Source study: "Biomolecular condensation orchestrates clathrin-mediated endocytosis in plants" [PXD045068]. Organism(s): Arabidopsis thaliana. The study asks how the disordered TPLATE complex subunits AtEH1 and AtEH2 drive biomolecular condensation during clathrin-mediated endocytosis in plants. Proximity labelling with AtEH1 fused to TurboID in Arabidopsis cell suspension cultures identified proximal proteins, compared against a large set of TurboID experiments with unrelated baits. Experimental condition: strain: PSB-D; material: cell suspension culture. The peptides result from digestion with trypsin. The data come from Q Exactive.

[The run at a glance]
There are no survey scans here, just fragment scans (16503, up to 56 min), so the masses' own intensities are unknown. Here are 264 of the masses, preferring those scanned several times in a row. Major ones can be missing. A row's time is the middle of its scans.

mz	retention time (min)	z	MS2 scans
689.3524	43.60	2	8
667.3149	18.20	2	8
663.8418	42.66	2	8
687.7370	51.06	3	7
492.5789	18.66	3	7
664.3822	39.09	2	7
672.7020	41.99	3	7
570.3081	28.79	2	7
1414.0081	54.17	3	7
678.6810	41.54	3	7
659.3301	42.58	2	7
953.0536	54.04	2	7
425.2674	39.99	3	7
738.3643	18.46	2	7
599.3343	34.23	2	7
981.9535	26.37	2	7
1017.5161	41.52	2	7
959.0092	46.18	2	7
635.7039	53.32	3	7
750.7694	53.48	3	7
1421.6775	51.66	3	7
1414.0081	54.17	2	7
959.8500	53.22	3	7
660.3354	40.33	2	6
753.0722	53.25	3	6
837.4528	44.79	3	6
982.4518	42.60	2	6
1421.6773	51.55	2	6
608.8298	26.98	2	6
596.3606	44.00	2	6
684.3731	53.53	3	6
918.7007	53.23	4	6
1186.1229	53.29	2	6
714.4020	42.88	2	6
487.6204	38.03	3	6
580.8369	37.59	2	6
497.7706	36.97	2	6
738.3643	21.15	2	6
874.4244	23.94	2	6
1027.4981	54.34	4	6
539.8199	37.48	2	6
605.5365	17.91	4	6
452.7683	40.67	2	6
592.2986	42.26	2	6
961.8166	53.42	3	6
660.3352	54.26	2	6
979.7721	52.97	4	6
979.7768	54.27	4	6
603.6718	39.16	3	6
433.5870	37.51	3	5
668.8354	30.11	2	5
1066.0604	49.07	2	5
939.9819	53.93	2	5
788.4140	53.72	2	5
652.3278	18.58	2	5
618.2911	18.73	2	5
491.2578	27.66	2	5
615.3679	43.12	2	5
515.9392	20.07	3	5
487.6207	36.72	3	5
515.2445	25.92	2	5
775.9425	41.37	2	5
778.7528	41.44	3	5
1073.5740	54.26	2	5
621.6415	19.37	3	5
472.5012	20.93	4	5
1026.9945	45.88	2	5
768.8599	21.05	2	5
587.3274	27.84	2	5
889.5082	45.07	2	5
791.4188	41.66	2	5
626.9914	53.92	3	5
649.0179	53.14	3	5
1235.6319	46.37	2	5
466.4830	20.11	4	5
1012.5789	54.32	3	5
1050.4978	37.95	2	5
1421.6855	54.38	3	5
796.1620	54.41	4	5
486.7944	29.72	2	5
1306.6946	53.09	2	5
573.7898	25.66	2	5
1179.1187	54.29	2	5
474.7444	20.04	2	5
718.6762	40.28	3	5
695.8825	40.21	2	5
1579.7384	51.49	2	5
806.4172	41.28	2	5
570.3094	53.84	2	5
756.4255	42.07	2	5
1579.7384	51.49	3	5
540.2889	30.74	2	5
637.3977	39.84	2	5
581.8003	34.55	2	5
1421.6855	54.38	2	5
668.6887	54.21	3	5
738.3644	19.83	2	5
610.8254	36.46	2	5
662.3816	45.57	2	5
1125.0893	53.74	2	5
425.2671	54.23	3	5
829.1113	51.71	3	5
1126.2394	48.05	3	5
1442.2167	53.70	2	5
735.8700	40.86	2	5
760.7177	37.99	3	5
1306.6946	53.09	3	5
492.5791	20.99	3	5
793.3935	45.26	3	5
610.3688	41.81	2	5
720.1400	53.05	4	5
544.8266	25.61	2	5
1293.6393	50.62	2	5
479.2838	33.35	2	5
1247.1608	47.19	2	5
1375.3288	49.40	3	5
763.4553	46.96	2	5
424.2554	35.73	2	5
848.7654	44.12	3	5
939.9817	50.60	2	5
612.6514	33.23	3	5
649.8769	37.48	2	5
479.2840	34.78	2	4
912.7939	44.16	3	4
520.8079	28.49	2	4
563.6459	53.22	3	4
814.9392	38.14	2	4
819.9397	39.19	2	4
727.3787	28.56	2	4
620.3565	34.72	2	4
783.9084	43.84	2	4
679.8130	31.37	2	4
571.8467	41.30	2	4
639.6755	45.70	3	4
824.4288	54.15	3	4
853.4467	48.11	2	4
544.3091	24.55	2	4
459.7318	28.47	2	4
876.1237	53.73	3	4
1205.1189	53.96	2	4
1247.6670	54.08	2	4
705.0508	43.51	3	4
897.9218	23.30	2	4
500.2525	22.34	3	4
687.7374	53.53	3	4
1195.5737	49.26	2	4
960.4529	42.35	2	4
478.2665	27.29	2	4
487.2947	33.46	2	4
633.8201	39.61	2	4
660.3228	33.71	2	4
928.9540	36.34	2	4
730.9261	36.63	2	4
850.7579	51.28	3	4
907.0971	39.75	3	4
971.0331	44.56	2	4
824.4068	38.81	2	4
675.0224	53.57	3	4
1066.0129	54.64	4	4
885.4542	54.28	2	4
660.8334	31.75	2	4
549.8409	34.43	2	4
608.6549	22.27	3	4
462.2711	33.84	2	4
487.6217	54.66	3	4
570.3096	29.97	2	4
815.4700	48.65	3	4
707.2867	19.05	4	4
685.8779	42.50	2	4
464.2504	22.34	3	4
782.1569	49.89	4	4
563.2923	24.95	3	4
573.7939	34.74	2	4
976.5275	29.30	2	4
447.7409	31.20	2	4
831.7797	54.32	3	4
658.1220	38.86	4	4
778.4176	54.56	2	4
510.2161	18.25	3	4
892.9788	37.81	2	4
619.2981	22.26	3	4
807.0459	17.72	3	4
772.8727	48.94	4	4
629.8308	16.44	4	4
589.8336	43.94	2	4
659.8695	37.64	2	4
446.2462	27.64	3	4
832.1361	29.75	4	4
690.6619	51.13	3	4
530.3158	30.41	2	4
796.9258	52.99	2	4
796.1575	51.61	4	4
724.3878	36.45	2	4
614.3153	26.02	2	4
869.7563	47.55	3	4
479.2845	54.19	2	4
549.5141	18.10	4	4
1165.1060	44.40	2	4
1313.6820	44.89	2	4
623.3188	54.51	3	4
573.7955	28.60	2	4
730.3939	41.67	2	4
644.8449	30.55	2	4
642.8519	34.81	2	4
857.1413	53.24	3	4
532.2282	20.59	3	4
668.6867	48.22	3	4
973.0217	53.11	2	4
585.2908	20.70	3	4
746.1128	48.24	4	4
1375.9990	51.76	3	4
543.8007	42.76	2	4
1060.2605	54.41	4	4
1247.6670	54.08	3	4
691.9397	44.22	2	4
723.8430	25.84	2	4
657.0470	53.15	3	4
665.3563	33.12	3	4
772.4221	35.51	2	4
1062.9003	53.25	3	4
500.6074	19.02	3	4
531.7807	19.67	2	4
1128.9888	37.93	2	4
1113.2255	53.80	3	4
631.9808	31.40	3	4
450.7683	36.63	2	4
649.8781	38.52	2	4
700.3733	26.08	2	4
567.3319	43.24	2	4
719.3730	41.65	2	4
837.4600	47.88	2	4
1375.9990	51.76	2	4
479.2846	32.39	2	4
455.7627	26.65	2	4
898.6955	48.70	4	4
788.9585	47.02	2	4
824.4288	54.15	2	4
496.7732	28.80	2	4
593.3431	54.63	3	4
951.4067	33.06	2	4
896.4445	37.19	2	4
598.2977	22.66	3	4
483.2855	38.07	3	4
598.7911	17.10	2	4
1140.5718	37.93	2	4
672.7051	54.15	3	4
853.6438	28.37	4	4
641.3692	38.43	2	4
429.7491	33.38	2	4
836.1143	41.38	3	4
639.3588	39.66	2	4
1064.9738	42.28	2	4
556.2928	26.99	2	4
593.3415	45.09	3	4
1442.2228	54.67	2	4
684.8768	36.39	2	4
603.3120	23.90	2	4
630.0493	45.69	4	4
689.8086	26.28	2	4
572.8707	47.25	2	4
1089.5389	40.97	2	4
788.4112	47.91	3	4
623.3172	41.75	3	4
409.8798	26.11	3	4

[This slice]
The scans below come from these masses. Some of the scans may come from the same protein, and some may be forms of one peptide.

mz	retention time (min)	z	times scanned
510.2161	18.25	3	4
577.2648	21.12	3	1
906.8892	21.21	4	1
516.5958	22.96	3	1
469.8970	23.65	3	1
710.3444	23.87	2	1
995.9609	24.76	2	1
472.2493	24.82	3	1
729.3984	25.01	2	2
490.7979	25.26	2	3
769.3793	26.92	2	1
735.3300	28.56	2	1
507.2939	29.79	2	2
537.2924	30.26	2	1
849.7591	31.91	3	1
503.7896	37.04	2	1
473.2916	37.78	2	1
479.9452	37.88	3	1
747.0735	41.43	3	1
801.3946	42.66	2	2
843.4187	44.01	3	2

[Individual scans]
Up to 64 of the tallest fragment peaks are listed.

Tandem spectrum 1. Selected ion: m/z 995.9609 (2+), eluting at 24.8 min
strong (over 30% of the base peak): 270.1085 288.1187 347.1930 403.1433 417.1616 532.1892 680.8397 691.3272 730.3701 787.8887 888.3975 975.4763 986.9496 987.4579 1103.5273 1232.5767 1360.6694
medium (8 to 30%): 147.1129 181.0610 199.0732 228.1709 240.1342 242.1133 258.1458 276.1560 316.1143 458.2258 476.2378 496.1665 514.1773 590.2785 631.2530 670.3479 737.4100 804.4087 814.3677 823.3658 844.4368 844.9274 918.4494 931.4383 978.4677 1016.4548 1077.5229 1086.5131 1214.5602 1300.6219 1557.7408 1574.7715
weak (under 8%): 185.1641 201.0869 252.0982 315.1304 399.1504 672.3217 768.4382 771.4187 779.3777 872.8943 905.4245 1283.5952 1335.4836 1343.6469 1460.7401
Matched peaks:
y(1) +K	147.1129
y(2) +E	276.1560
y(3) +A	347.1930
y(4) +E	476.2378
y(5) +N	590.2785
y(6) +T	691.3272
y(7) +L	804.4087
y(8) +N	918.4494
y(9) +G	975.4763
y(10) +Q	1103.5273
y(11) +E	1232.5767
y(12) +K	1360.6694
y(12)^2	680.8397
y(13)^2 +V	730.3701
y(14) +D	1574.7715
y(14)^2	787.8887
y(17)^2 +SAE	931.4383
b(3) +[Acetyl]-SSA	288.1187
b(4) +E	417.1616
b(5) +D	532.1892
b(6) +V	631.2530
b(8) +KE	888.3975
b(9) +Q	1016.4548
y(2)-H2O	258.1458
y(4)-H2O	458.2258
y(10)-NH3	1086.5131
y(11)-H2O	1214.5602
y(12)-NH3	1343.6469
y(12)-NH3^2	672.3217
y(14)-NH3	1557.7408
y(14)-NH3^2	779.3777
b(2)-H2O	199.0732
b(3)-H2O	270.1085
b(4)-H2O	399.1504
b(5)-H2O	514.1773
b(15)-NH3^2	814.3677
precursor-H2O^2	986.9496
precursor-NH3^2	987.4579
AE internal	201.0869
VK internal	228.1709
EQG internal	315.1304
AED internal	316.1143
SAED internal	403.1433
Best candidate: [Acetyl]-SSAEDVKEQGNLTNEAEK
Estimated probability: 0.99
From: AT5G64130 protein (MHJ24.11, A8MS32)

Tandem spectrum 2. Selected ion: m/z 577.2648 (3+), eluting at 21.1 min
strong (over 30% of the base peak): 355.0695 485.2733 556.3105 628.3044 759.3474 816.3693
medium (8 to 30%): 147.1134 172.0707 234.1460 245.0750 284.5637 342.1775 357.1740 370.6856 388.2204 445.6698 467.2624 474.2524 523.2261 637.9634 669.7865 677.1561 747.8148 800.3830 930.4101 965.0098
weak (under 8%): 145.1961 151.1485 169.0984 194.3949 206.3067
Matched peaks:
y(1) +K	147.1134
y(2) +S	234.1460
y(4) +PG	388.2204
y(5) +P	485.2733
y(6) +A	556.3105
y(8) +DE	800.3830
b(6)	628.3044
b(7) +M	759.3474
b(8) +G	816.3693
b(9) +N	930.4101
b(10)^2 +D	523.2261
y(5)-H2O	467.2624
AP internal	169.0984
GN internal	172.0707
Best candidate: VGREDAMGNDEAPPGSK
Estimated probability: 0.99
From: Protein-tyrosine-phosphatase MKP1 (MKP1, Q9C5S1)

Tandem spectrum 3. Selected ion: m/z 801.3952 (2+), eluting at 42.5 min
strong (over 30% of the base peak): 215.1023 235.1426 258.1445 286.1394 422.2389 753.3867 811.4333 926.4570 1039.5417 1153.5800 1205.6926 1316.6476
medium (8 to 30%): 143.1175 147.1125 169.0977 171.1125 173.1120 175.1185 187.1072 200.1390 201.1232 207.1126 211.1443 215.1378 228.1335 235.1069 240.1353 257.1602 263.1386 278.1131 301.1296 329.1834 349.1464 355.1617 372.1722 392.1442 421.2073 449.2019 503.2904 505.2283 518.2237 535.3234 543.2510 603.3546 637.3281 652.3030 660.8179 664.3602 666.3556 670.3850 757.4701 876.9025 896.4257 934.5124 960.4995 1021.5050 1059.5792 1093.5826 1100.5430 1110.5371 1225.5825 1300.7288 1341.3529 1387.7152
Matched peaks:
y(1) +K	147.1125
y(3) +FQ	422.2389
y(4) +I	535.3234
y(5) +E	664.3602
y(6) +F	811.4333
y(7) +D	926.4570
y(8) +L	1039.5417
y(9) +N	1153.5800
y(10) +Y	1316.6476
b(2) +VD	215.1023
b(3) +A	286.1394
b(4) +Y	449.2019
y(2)-H2O	257.1602
a(2)	187.1072
a(3)	258.1445
a(4)	421.2073
NL-CO internal	200.1390
AY-CO internal	207.1126
NL internal	228.1335
AY internal	235.1069
YN internal	278.1131
DFE internal	392.1442
LDFE internal	505.2283
Best candidate: VDAYNLDFEIFQK
Estimated probability: 0.99
From: Protein-tyrosine-phosphatase MKP1 (MKP1, Q9C5S1)

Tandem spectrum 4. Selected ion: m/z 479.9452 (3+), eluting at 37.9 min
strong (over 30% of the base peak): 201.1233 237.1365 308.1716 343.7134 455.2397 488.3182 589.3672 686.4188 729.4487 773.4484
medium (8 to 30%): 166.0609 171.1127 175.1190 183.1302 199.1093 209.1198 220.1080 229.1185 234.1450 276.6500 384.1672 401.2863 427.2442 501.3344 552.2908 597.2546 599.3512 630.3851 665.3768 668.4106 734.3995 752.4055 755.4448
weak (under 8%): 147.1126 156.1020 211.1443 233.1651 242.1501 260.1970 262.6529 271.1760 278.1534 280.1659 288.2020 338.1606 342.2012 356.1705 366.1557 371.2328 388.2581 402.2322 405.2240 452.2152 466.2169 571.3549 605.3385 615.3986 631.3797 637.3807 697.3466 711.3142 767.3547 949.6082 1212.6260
Matched peaks:
y(1) +R	175.1190
y(2) +L	288.2020
y(3) +L	401.2863
y(4) +S	488.3182
y(5) +T	589.3672
y(6) +P	686.4188
y(6)^2	343.7134
y(7) +S	773.4484
b(2) +VH	237.1365
b(3) +A	308.1716
b(4) +F	455.2397
b(5) +P	552.2908
b(5)^2	276.6500
b(6) +L	665.3768
b(7) +S	752.4055
y(2)-NH3	271.1760
y(5)-H2O	571.3549
y(6)-H2O	668.4106
y(7)-H2O	755.4448
b(7)-H2O	734.3995
a(4)	427.2442
a(6)	637.3807
PT-CO internal	171.1127
PT internal	199.1093
LS internal	201.1233
PL internal	211.1443
HAF internal	356.1705
Best candidate: VHAFPLSPTSLLR
Estimated probability: 0.99
From: Protein-tyrosine-phosphatase MKP1 (MKP1, Q9C5S1)

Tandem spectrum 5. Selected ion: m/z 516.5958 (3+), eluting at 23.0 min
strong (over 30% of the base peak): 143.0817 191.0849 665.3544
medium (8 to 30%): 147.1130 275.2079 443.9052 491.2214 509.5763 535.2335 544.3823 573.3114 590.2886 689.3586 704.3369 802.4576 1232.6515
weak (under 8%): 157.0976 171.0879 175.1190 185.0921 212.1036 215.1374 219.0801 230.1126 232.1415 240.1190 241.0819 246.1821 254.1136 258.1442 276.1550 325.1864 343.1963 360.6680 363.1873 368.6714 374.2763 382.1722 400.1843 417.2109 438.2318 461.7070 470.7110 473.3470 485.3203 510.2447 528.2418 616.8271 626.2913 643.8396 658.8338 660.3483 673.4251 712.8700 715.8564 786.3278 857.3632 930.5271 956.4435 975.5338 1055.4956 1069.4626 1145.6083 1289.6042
Matched peaks:
y(1) +K	147.1130
y(2) +K	275.2079
y(3) +V	374.2763
y(4) +V	473.3470
y(5) +A	544.3823
y(6) +E	673.4251
y(8) +QE	930.5271
y(10) +SQ	1145.6083
y(10)^2	573.3114
y(11) +S	1232.6515
y(11)^2	616.8271
y(12)^2 +P	665.3544
y(12)^3	443.9052
b(2) +SM	219.0801
a(2)	191.0849
PS-CO internal	157.0976
PS internal	185.0921
PSSQ internal	400.1843
PSSQQ internal	528.2418
Best candidate: SMPSSQQEEAVVKK
Estimated probability: 0.99
From: AT5G64130 protein (MHJ24.11, A8MS32)

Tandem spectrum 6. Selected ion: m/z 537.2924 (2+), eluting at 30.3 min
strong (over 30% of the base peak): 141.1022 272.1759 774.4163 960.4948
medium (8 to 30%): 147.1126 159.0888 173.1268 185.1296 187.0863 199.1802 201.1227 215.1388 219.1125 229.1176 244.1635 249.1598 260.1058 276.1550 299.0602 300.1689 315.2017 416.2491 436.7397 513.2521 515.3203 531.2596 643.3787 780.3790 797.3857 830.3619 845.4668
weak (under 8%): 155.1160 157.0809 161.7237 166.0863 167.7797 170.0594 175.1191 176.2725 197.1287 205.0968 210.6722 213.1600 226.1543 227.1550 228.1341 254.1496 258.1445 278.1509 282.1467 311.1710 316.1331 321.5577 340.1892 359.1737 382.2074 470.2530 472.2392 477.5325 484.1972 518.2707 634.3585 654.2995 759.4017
Matched peaks:
y(1) +K	147.1126
y(2) +P	244.1635
y(3) +A	315.2017
y(4) +T	416.2491
y(5) +V	515.3203
y(6) +Q	643.3787
y(7) +M	774.4163
y(8) +W	960.4948
b(2) +IW	300.1689
y(2)-H2O	226.1543
y(5)-H2O^2	249.1598
y(8)-NH3^2	472.2392
a(2)	272.1759
VT-CO internal	173.1268
VT internal	201.1227
QV internal	228.1341
MQ internal	260.1058
MQV internal	359.1737
imm. W	159.0888
Best candidate: IWMQVTAPK
Estimated probability: 0.99
From: Aldehyde dehydrogenase family 7 member B4 (ALDH7B4, Q9SYG7)

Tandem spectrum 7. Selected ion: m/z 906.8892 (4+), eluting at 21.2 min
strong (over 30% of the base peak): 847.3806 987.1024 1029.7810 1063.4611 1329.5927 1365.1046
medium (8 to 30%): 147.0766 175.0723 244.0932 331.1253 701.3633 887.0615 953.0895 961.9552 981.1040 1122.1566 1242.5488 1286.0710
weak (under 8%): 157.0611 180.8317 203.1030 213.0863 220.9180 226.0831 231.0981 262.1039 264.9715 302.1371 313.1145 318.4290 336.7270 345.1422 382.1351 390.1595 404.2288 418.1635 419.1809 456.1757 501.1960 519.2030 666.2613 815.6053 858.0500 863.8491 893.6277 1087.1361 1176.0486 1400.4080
Matched peaks: no ion series assigned
Best candidate: unknown

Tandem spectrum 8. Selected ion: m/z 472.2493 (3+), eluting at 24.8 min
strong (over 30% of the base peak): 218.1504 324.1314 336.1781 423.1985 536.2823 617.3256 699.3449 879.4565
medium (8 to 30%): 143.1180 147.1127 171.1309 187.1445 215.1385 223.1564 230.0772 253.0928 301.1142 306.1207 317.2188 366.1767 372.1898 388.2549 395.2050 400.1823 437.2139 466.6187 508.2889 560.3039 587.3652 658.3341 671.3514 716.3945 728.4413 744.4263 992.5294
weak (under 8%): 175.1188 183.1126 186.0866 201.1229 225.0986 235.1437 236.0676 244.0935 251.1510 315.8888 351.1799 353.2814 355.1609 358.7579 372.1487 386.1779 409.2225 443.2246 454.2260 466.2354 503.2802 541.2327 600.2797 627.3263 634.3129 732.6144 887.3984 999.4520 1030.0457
Matched peaks:
y(1) +K	147.1127
y(2) +A	218.1504
y(3) +V	317.2188
y(4) +A	388.2549
y(5) +D	503.2802
y(6) +G	560.3039
y(7) +G	617.3256
y(8) +V	716.3945
y(9) +Y	879.4565
y(13)^2	658.3341
b(4)	423.1985
b(5) +I	536.2823
b(6) +Y	699.3449
y(2)-NH3	201.1229
a(2)	143.1180
a(4)	395.2050
a(5)	508.2889
a(6)	671.3514
HI-CO internal	223.1564
DH-CO internal	225.0986
GGD internal	230.0772
GDA internal	244.0935
HI internal	251.1510
DH internal	253.0928
GGDA internal	301.1142
ADH internal	324.1314
DHI internal	366.1767
ADHI internal	437.2139
Best candidate: VADHIYVGGDAVAK
Estimated probability: 0.99
From: Protein-tyrosine-phosphatase MKP1 (MKP1, Q9C5S1)

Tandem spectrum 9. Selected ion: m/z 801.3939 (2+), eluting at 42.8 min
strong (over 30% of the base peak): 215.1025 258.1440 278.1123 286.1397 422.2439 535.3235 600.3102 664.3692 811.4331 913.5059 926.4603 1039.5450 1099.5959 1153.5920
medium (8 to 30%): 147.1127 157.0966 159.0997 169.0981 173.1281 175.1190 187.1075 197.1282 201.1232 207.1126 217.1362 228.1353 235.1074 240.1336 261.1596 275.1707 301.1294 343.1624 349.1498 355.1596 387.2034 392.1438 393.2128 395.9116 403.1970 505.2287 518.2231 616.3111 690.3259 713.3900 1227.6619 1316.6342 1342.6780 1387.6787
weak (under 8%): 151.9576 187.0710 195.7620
The same precursor as scan 3 and at about the same time. The peaks in common include that scan's y(1), y(3), y(4), y(5), y(6), y(7), y(8) and y(9).
Matched peaks:
y(1) +K	147.1127
y(2) +Q	275.1707
y(3) +F	422.2439
y(4) +I	535.3235
y(5) +E	664.3692
y(6) +F	811.4331
y(7) +D	926.4603
y(8) +L	1039.5450
y(9) +N	1153.5920
y(11) +AY	1387.6787
b(2) +VD	215.1025
b(3) +A	286.1397
a(2)	187.1075
a(3)	258.1440
DA internal	187.0710
AY-CO internal	207.1126
NL internal	228.1353
AY internal	235.1074
IF internal	261.1596
YN internal	278.1123
NLD internal	343.1624
AYN internal	349.1498
DFE internal	392.1438
LDFE internal	505.2287
Best candidate: VDAYNLDFEIFQK
Estimated probability: 0.99
From: Protein-tyrosine-phosphatase MKP1 (MKP1, Q9C5S1)

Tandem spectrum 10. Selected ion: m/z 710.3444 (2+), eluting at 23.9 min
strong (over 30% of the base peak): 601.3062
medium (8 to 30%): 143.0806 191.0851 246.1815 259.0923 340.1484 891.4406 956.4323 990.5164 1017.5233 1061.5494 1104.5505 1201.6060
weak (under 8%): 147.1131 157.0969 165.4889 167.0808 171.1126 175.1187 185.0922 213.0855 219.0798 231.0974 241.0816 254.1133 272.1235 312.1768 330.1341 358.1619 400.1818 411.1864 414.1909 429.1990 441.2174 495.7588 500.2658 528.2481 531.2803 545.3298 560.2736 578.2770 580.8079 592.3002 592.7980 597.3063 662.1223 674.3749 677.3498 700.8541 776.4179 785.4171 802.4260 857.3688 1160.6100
Compared with scan 5, this peptide measures about 128.09 Da lighter. Recurring here: scan 5's b(2) and y(1). Moved by the same mass: that scan's y(3) to 246.1815 (y(2) here), y(6) to 545.3298 (y(5) here), y(8) to 802.4260 (y(7) here), y(10) to 1017.5233 (y(9) here), y(11) to 1104.5505 (y(10) here).
Matched peaks:
y(1) +K	147.1131
y(2) +V	246.1815
y(5) +EAV	545.3298
y(6) +E	674.3749
y(7) +Q	802.4260
y(9) +SQ	1017.5233
y(10) +S	1104.5505
y(11) +P	1201.6060
y(11)^2	601.3062
b(2) +SM	219.0798
y(11)-H2O^2	592.3002
y(11)-NH3^2	592.7980
a(2)	191.0851
PS-CO internal	157.0969
PS-H2O internal	167.0808
AV internal	171.1126
PS internal	185.0922
EE-CO internal	231.0974
EE-H2O internal	241.0816
PSS-H2O internal	254.1133
EE internal	259.0923
PSS internal	272.1235
PSSQ internal	400.1818
EEAV internal	429.1990
Best candidate: SMPSSQQEEAVVK
Estimated probability: 0.99
From: AT5G64130 protein (MHJ24.11, A8MS32)

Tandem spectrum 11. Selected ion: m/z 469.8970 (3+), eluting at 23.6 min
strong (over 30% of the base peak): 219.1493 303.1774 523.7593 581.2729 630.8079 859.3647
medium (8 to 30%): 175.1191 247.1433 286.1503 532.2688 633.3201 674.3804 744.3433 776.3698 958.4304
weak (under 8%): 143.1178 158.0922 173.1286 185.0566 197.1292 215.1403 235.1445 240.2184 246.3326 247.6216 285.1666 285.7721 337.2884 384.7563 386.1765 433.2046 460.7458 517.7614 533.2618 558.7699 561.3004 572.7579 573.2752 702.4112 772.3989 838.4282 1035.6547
Matched peaks:
y(1) +R	175.1191
y(2) +Q	303.1774
y(6)	776.3698
y(8)^2 +NR	523.7593
y(9)^2 +D	581.2729
y(10)^2 +V	630.8079
b(2) +FV	247.1433
y(1)-NH3	158.0922
y(2)-H2O	285.1666
y(2)-NH3	286.1503
y(9)-NH3^2	572.7579
a(2)	219.1493
DNR internal	386.1765
Best candidate: FVDNRPFNDQR
Estimated probability: 0.99
From: Trifunctional UDP-glucose 4,6-dehydratase/UDP-4-keto-6-deoxy-D-glucose 3,5-epimerase/UDP-4-keto-L-rhamnose-reductase RHM1 (RHM1, Q9SYM5)

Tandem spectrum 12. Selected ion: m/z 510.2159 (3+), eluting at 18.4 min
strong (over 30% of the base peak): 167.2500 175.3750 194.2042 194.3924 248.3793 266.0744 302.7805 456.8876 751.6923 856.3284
Matched peaks:
b(8)	856.3284
Best candidate: HDEQMAGSGEGDAPK
Estimated probability: 0.60
From: Dentin sialophosphoprotein-like protein (F13G24.180, Q9SD86), if the peptide is right

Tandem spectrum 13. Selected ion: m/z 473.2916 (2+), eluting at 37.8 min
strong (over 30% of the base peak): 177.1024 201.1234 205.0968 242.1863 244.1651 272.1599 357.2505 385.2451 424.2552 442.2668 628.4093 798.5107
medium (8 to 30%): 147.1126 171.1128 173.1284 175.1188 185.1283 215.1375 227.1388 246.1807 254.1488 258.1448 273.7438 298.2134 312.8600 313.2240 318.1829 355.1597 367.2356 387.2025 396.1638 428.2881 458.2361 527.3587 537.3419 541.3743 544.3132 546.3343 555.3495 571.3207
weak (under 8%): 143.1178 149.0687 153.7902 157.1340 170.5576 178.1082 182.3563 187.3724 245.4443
Matched peaks:
y(2) +KP	244.1651
y(3) +L	357.2505
y(4) +A	428.2881
y(5) +L	541.3743
y(6) +S	628.4093
y(8) +GL	798.5107
b(2) +FG	205.0968
b(3) +L	318.1829
y(2)-NH3	227.1388
b(4)-H2O	387.2025
b(6)-H2O	571.3207
a(2)	177.1024
GL-CO internal	143.1178
LA-CO internal	157.1340
GL internal	171.1128
LS-CO internal	173.1284
LA internal	185.1283
LS internal	201.1234
LK internal	242.1863
SLA-H2O internal	254.1488
GLS internal	258.1448
SLA internal	272.1599
LAL internal	298.2134
ALK internal	313.2240
LSLA internal	385.2451
Best candidate: FGLSLALKP
Estimated probability: 0.99
From: Mitochondrial outer membrane protein porin 2 (VDAC2, Q9FJX3)

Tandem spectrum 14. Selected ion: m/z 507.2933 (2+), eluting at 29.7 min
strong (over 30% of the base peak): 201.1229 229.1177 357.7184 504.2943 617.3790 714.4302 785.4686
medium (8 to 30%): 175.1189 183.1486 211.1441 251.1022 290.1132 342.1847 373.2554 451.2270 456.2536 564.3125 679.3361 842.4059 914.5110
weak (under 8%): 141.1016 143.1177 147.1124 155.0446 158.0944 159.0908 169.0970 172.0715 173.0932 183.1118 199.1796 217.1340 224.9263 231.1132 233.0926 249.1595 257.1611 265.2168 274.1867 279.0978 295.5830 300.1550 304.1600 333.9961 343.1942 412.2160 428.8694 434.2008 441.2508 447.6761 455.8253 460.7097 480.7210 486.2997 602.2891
Matched peaks:
y(1) +R	175.1189
y(2) +V	274.1867
y(3) +V	373.2554
y(4) +M	504.2943
y(5) +I	617.3790
y(6) +P	714.4302
y(6)^2	357.7184
y(7) +A	785.4686
y(8) +E	914.5110
b(2) +VE	229.1177
b(3) +A	300.1550
y(1)-NH3	158.0944
y(2)-NH3	257.1611
a(2)	201.1229
AP-CO internal	141.1016
AP internal	169.0970
PI-CO internal	183.1486
PI internal	211.1441
PIM internal	342.1847
PIMV internal	441.2508
Best candidate: VEAPIMVVR
Estimated probability: 0.99
From: Protein-tyrosine-phosphatase MKP1 (MKP1, Q9C5S1)
Further peaks fit a co-eluting peptide: GNYDIFER, charge 2, m/z 507.24; its peaks: b(2) 172.0715, y(2) 304.1600, y(3) 451.2270, y(4) 564.3125, y(5) 679.3361, y(6) 842.4059

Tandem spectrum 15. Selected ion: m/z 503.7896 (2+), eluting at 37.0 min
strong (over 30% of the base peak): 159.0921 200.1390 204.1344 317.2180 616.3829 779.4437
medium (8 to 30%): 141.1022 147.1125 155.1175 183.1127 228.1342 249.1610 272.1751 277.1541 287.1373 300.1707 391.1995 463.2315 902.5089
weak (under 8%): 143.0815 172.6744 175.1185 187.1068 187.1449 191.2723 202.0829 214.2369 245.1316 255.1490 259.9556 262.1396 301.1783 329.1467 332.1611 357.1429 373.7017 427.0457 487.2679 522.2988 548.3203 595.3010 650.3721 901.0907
Matched peaks:
y(1) +K	147.1125
y(2) +G	204.1344
y(3) +I	317.2180
y(5) +IW	616.3829
y(6) +Y	779.4437
b(2) +NL	228.1342
b(3) +Y	391.1995
y(2)-NH3	187.1068
a(2)	200.1390
LY-CO internal	249.1610
IW-CO internal	272.1751
LY internal	277.1541
IW internal	300.1707
YIW internal	463.2315
imm. W	159.0921
Best candidate: NLYIWIGK
Estimated probability: 0.98
From: Protein-tyrosine-phosphatase MKP1 (MKP1, Q9C5S1)

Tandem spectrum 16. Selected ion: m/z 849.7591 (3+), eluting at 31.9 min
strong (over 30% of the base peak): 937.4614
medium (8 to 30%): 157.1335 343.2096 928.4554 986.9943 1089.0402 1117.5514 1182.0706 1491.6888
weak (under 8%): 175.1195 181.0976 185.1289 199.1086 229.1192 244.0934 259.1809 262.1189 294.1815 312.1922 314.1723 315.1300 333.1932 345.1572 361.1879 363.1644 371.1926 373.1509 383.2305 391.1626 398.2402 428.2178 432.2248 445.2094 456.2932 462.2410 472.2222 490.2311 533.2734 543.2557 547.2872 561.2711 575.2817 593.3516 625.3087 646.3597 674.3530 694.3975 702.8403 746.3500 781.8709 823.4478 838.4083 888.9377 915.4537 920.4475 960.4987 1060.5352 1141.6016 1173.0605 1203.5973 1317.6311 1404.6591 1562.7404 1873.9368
Matched peaks:
y(1) +R	175.1195
y(3) +PA	343.2096
y(4) +L	456.2932
y(5) +H	593.3516
y(6) +T	694.3975
y(7) +E	823.4478
y(8) +H	960.4987
y(10) +NE	1203.5973
y(11) +N	1317.6311
y(12) +S	1404.6591
y(12)^2	702.8403
y(13) +S	1491.6888
y(13)^2	746.3500
y(14) +A	1562.7404
y(14)^2	781.8709
y(15)^2 +L	838.4083
y(16)^2 +T	888.9377
y(17) +P	1873.9368
y(17)^2	937.4614
y(18)^2 +V	986.9943
y(19)^2 +F	1060.5352
y(20)^2 +G	1089.0402
y(21)^2 +G	1117.5514
y(22)^2 +E	1182.0706
b(2) +AI	185.1289
b(3) +E	314.1723
b(4) +G	371.1926
b(5) +G	428.2178
b(6) +F	575.2817
b(7) +V	674.3530
y(17)-H2O^2	928.4554
y(22)-H2O^2	1173.0605
a(2)	157.1335
a(6)	547.2872
a(7)	646.3597
PT-H2O internal	181.0976
PT internal	199.1086
NE internal	244.0934
GGF internal	262.1189
PTL-H2O internal	294.1815
PTL internal	312.1922
GGFV internal	361.1879
PTLA internal	383.2305
EGGF internal	391.1626
Best candidate: AIEGGFVPTLASSNNEHETHLPAR
Estimated probability: 0.99
From: Protein-tyrosine-phosphatase MKP1 (MKP1, Q9C5S1)

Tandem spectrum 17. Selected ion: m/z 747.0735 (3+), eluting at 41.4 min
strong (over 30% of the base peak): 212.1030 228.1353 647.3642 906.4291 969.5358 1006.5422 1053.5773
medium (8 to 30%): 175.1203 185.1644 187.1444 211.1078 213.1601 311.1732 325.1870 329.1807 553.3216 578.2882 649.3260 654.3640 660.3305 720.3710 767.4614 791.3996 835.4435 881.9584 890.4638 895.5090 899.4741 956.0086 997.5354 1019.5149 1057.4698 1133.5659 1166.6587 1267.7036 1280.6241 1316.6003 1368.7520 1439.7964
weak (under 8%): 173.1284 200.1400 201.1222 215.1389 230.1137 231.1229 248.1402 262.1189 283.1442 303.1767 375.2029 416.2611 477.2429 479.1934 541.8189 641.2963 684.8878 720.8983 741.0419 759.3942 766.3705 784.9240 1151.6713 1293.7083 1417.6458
Matched peaks:
y(1) +R	175.1203
y(2) +Q	303.1767
y(3) +L	416.2611
y(4) +H	553.3216
y(5) +T	654.3640
y(6) +L	767.4614
y(7) +Q	895.5090
y(9) +SA	1053.5773
y(10) +L	1166.6587
y(11) +T	1267.7036
y(12) +T	1368.7520
y(12)^2	684.8878
y(13) +A	1439.7964
y(14)^2 +E	784.9240
y(15)^2 +T	835.4435
y(16)^2 +Q	899.4741
y(17)^2 +L	956.0086
y(18)^2 +T	1006.5422
b(2) +VQ	228.1353
b(3) +T	329.1807
y(16)-H2O^2	890.4638
y(18)-H2O^2	997.5354
b(2)-NH3	211.1078
b(3)-H2O	311.1732
a(2)	200.1400
LS-CO internal	173.1284
TL-CO internal	187.1444
LS internal	201.1222
QT-H2O internal	212.1030
TL internal	215.1389
QT internal	230.1137
Best candidate: VQTLQTEATTLSAQLTHLQR
Estimated probability: 0.99
From: bZIP transcription factor 30 (BZIP30, Q9SIG8)

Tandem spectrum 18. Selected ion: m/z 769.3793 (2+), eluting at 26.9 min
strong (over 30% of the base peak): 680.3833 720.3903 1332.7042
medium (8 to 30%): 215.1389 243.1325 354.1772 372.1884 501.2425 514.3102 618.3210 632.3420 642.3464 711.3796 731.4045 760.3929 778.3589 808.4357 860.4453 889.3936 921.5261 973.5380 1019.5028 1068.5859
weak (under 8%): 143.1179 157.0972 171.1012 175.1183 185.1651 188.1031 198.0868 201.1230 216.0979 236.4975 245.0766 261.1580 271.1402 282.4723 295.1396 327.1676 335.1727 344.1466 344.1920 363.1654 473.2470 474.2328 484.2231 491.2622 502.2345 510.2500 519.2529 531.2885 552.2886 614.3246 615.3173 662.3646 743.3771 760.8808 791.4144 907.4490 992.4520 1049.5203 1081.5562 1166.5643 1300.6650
Matched peaks:
y(4)	514.3102
y(6) +PS[Phospho]	778.3589
y(8) +LQ	1019.5028
y(8)^2	510.2500
y(9) +F	1166.5643
b(2) +GV	157.0972
b(3) +N	271.1402
b(4) +T	372.1884
b(5) +F	519.2529
b(6) +L	632.3420
b(7) +Q	760.3929
y(6)-H3PO4	680.3833
y(7)-H3PO4	808.4357
y(7)-NH3	889.3936
y(8)-H3PO4	921.5261
y(9)-H3PO4	1068.5859
y(11)-H3PO4^2	642.3464
b(4)-H2O	354.1772
b(5)-H2O	501.2425
b(5)-NH3	502.2345
b(6)-H2O	614.3246
b(6)-NH3	615.3173
b(7)-NH3	743.3771
a(4)	344.1920
a(5)	491.2622
precursor-H3PO4^2	720.3903
NT-CO internal	188.1031
NT-H2O internal	198.0868
NT internal	216.0979
FL internal	261.1580
NTF internal	363.1654
Best candidate: GVNTFLQPS[Phospho]PNRK
Estimated probability: 0.99
From: Protein-tyrosine-phosphatase MKP1 (MKP1, Q9C5S1)

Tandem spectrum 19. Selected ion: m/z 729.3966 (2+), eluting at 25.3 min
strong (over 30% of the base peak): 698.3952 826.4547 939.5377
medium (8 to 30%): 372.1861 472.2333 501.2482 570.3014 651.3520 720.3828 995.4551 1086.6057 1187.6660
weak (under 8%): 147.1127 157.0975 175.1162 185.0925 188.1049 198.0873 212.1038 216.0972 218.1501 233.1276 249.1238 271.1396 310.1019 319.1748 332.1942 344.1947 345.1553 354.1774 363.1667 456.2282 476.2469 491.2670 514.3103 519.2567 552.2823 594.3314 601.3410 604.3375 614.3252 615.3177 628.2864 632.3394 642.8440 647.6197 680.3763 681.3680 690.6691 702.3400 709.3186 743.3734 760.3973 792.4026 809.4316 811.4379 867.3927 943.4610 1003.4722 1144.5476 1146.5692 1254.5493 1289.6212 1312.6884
Against scan 18, the neutral mass is about 79.97 Da lighter. The peaks in common include scan 18's b(2), b(3), b(4), b(5), b(6), b(7) and y(4). Moved by the same mass: that scan's y(6) to 698.3952, y(8) to 939.5377, y(9) to 1086.6057.
Matched peaks:
y(1) +K	147.1127
y(4) +PNR	514.3103
y(5) +S	601.3410
y(6) +P	698.3952
y(7) +Q	826.4547
y(8) +L	939.5377
y(9) +F	1086.6057
y(10)^2 +T	594.3314
y(11)^2 +N	651.3520
b(2) +GV	157.0975
b(3) +N	271.1396
b(4) +T	372.1861
b(5) +F	519.2567
b(6) +L	632.3394
b(7) +Q	760.3973
y(6)-NH3	681.3680
y(7)-NH3	809.4316
y(11)-NH3^2	642.8440
b(4)-H2O	354.1774
b(5)-H2O	501.2482
b(6)-H2O	614.3252
b(6)-NH3	615.3177
b(7)-NH3	743.3734
a(4)	344.1947
PS internal	185.0925
NT-CO internal	188.1049
NT-H2O internal	198.0873
PN internal	212.1038
NT internal	216.0972
TF internal	249.1238
NTF-H2O internal	345.1553
NTF internal	363.1667
NTFL internal	476.2469
Best candidate: GVNTFLQPSPNRK
Estimated probability: 0.99
From: Protein-tyrosine-phosphatase MKP1 (MKP1, Q9C5S1)

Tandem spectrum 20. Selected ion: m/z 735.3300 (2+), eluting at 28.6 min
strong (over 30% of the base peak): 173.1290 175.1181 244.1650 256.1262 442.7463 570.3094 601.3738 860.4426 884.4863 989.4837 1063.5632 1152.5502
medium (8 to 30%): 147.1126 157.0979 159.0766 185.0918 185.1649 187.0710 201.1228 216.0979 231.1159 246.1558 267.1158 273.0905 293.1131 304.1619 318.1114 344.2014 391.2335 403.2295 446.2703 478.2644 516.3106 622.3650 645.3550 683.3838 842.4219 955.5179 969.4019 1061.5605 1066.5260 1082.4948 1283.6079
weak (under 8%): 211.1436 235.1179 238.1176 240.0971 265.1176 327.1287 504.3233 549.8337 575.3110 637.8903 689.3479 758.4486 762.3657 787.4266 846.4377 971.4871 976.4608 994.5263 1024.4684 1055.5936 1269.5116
Matched peaks:
y(1) +R	175.1181
y(2) +E	304.1619
y(3) +V	403.2295
y(4) +L	516.3106
y(5) +E	645.3550
y(7) +QS	860.4426
y(8) +E	989.4837
y(9) +Y	1152.5502
y(10) +M	1283.6079
b(2) +DA	187.0710
b(3) +M	318.1114
y(7)-H2O	842.4219
y(8)-H2O	971.4871
a(2)	159.0766
Best candidate: DAMYEQSELVER
Estimated probability: 0.99
From: Nuclear pore complex protein NUP62 (NUP62, Q8L7F7)

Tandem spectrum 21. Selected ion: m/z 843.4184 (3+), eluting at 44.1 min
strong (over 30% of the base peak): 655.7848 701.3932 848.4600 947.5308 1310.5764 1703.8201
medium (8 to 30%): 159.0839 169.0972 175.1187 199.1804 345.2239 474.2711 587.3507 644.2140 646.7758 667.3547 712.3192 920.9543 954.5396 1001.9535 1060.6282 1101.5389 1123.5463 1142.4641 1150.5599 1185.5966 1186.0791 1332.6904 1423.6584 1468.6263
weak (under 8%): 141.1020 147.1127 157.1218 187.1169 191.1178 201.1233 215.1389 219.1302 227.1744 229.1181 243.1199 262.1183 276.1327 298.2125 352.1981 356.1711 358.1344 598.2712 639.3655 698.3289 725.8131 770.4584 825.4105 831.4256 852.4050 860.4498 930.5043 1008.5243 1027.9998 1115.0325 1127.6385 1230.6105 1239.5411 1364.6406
Matched peaks:
y(1) +R	175.1187
y(3) +GI	345.2239
y(4) +E	474.2711
y(5) +L	587.3507
y(6) +N	701.3932
y(7) +F	848.4600
y(8) +V	947.5308
y(9) +I	1060.6282
y(15)	1703.8201
y(15)^2	852.4050
y(16)^2 +H	920.9543
y(19)^2 +FTL	1101.5389
y(21)^2 +PA	1185.5966
b(8)	825.4105
b(12)	1239.5411
b(14) +ND	1468.6263
b(19)^2	1027.9998
y(7)-NH3	831.4256
y(8)-NH3	930.5043
b(14)-H2O^2	725.8131
PA-CO internal	141.1020
PA internal	169.0972
DI-CO internal	201.1233
TL internal	215.1389
DI internal	229.1181
FN internal	262.1183
TLH internal	352.1981
PDDSND internal	644.2140
PAFTLH internal	667.3547
Best candidate: GTPAFTLHPDDSNDIVFNLEGIR
Estimated probability: 0.99
From: Protein-tyrosine-phosphatase MKP1 (MKP1, Q9C5S1)

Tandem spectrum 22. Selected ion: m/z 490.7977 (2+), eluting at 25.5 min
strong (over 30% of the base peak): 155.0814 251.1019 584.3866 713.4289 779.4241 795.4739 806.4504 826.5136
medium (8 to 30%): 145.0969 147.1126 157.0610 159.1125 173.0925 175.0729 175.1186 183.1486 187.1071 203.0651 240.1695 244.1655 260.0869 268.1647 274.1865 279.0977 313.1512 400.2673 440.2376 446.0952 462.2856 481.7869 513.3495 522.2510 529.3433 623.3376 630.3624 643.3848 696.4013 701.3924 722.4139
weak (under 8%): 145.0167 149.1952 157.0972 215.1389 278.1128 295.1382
Matched peaks:
y(1) +K	147.1126
y(2) +P	244.1655
y(3) +R	400.2673
y(4) +L	513.3495
y(5) +A	584.3866
y(6) +E	713.4289
y(7) +L	826.5136
y(8)^2 +P	462.2856
b(2) +GP	155.0814
b(3) +L	268.1647
y(6)-NH3	696.4013
a(3)	240.1695
precursor-H2O^2	481.7869
Best candidate: GPLEALRPK
Estimated probability: 0.99
From: AT5G64130 protein (MHJ24.11, A8MS32)

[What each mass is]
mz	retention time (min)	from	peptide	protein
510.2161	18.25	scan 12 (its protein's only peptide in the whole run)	HDEQMAGSGEGDAPK (uncertain)	F13G24.180, if the peptide is right (rests on one peptide)
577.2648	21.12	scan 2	VGREDAMGNDEAPPGSK	MKP1
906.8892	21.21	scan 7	unlabelled	-
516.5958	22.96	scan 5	SMPSSQQEEAVVKK	MHJ24.11
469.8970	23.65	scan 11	FVDNRPFNDQR	RHM1
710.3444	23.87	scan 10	SMPSSQQEEAVVK	MHJ24.11
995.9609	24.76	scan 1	[Acetyl]-SSAEDVKEQGNLTNEAEK	MHJ24.11
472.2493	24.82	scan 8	VADHIYVGGDAVAK	MKP1
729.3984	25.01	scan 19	GVNTFLQPSPNRK	MKP1
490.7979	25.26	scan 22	GPLEALRPK	MHJ24.11
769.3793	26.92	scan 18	GVNTFLQPS[Phospho]PNRK	MKP1
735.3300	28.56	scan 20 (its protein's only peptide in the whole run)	DAMYEQSELVER	NUP62 (rests on one peptide)
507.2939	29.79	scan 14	VEAPIMVVR	MKP1
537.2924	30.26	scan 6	IWMQVTAPK	ALDH7B4
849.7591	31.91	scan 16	AIEGGFVPTLASSNNEHETHLPAR	MKP1
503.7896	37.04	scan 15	NLYIWIGK	MKP1
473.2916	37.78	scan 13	FGLSLALKP	VDAC2
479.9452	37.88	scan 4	VHAFPLSPTSLLR	MKP1
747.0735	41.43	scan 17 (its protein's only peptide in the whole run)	VQTLQTEATTLSAQLTHLQR	BZIP30 (rests on one peptide)
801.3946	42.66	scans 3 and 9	VDAYNLDFEIFQK	MKP1
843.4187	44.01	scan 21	GTPAFTLHPDDSNDIVFNLEGIR	MKP1

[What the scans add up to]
- Scans 1, 5, 10 and 22: 4 peptides of AT5G64130 protein (MHJ24.11, A8MS32). These scans cover residues 2-33 and 97-105 of its 140 residues.
- Scans 2, 3, 4, 8, 9, 14, 15, 16, 18, 19 and 21: 9 peptides of Protein-tyrosine-phosphatase MKP1 (MKP1, Q9C5S1). These scans cover residues 2-18, 153-166, 289-301, 372-380, 413-449, 564-576, 603-625 and 714-721 of its 784 residues.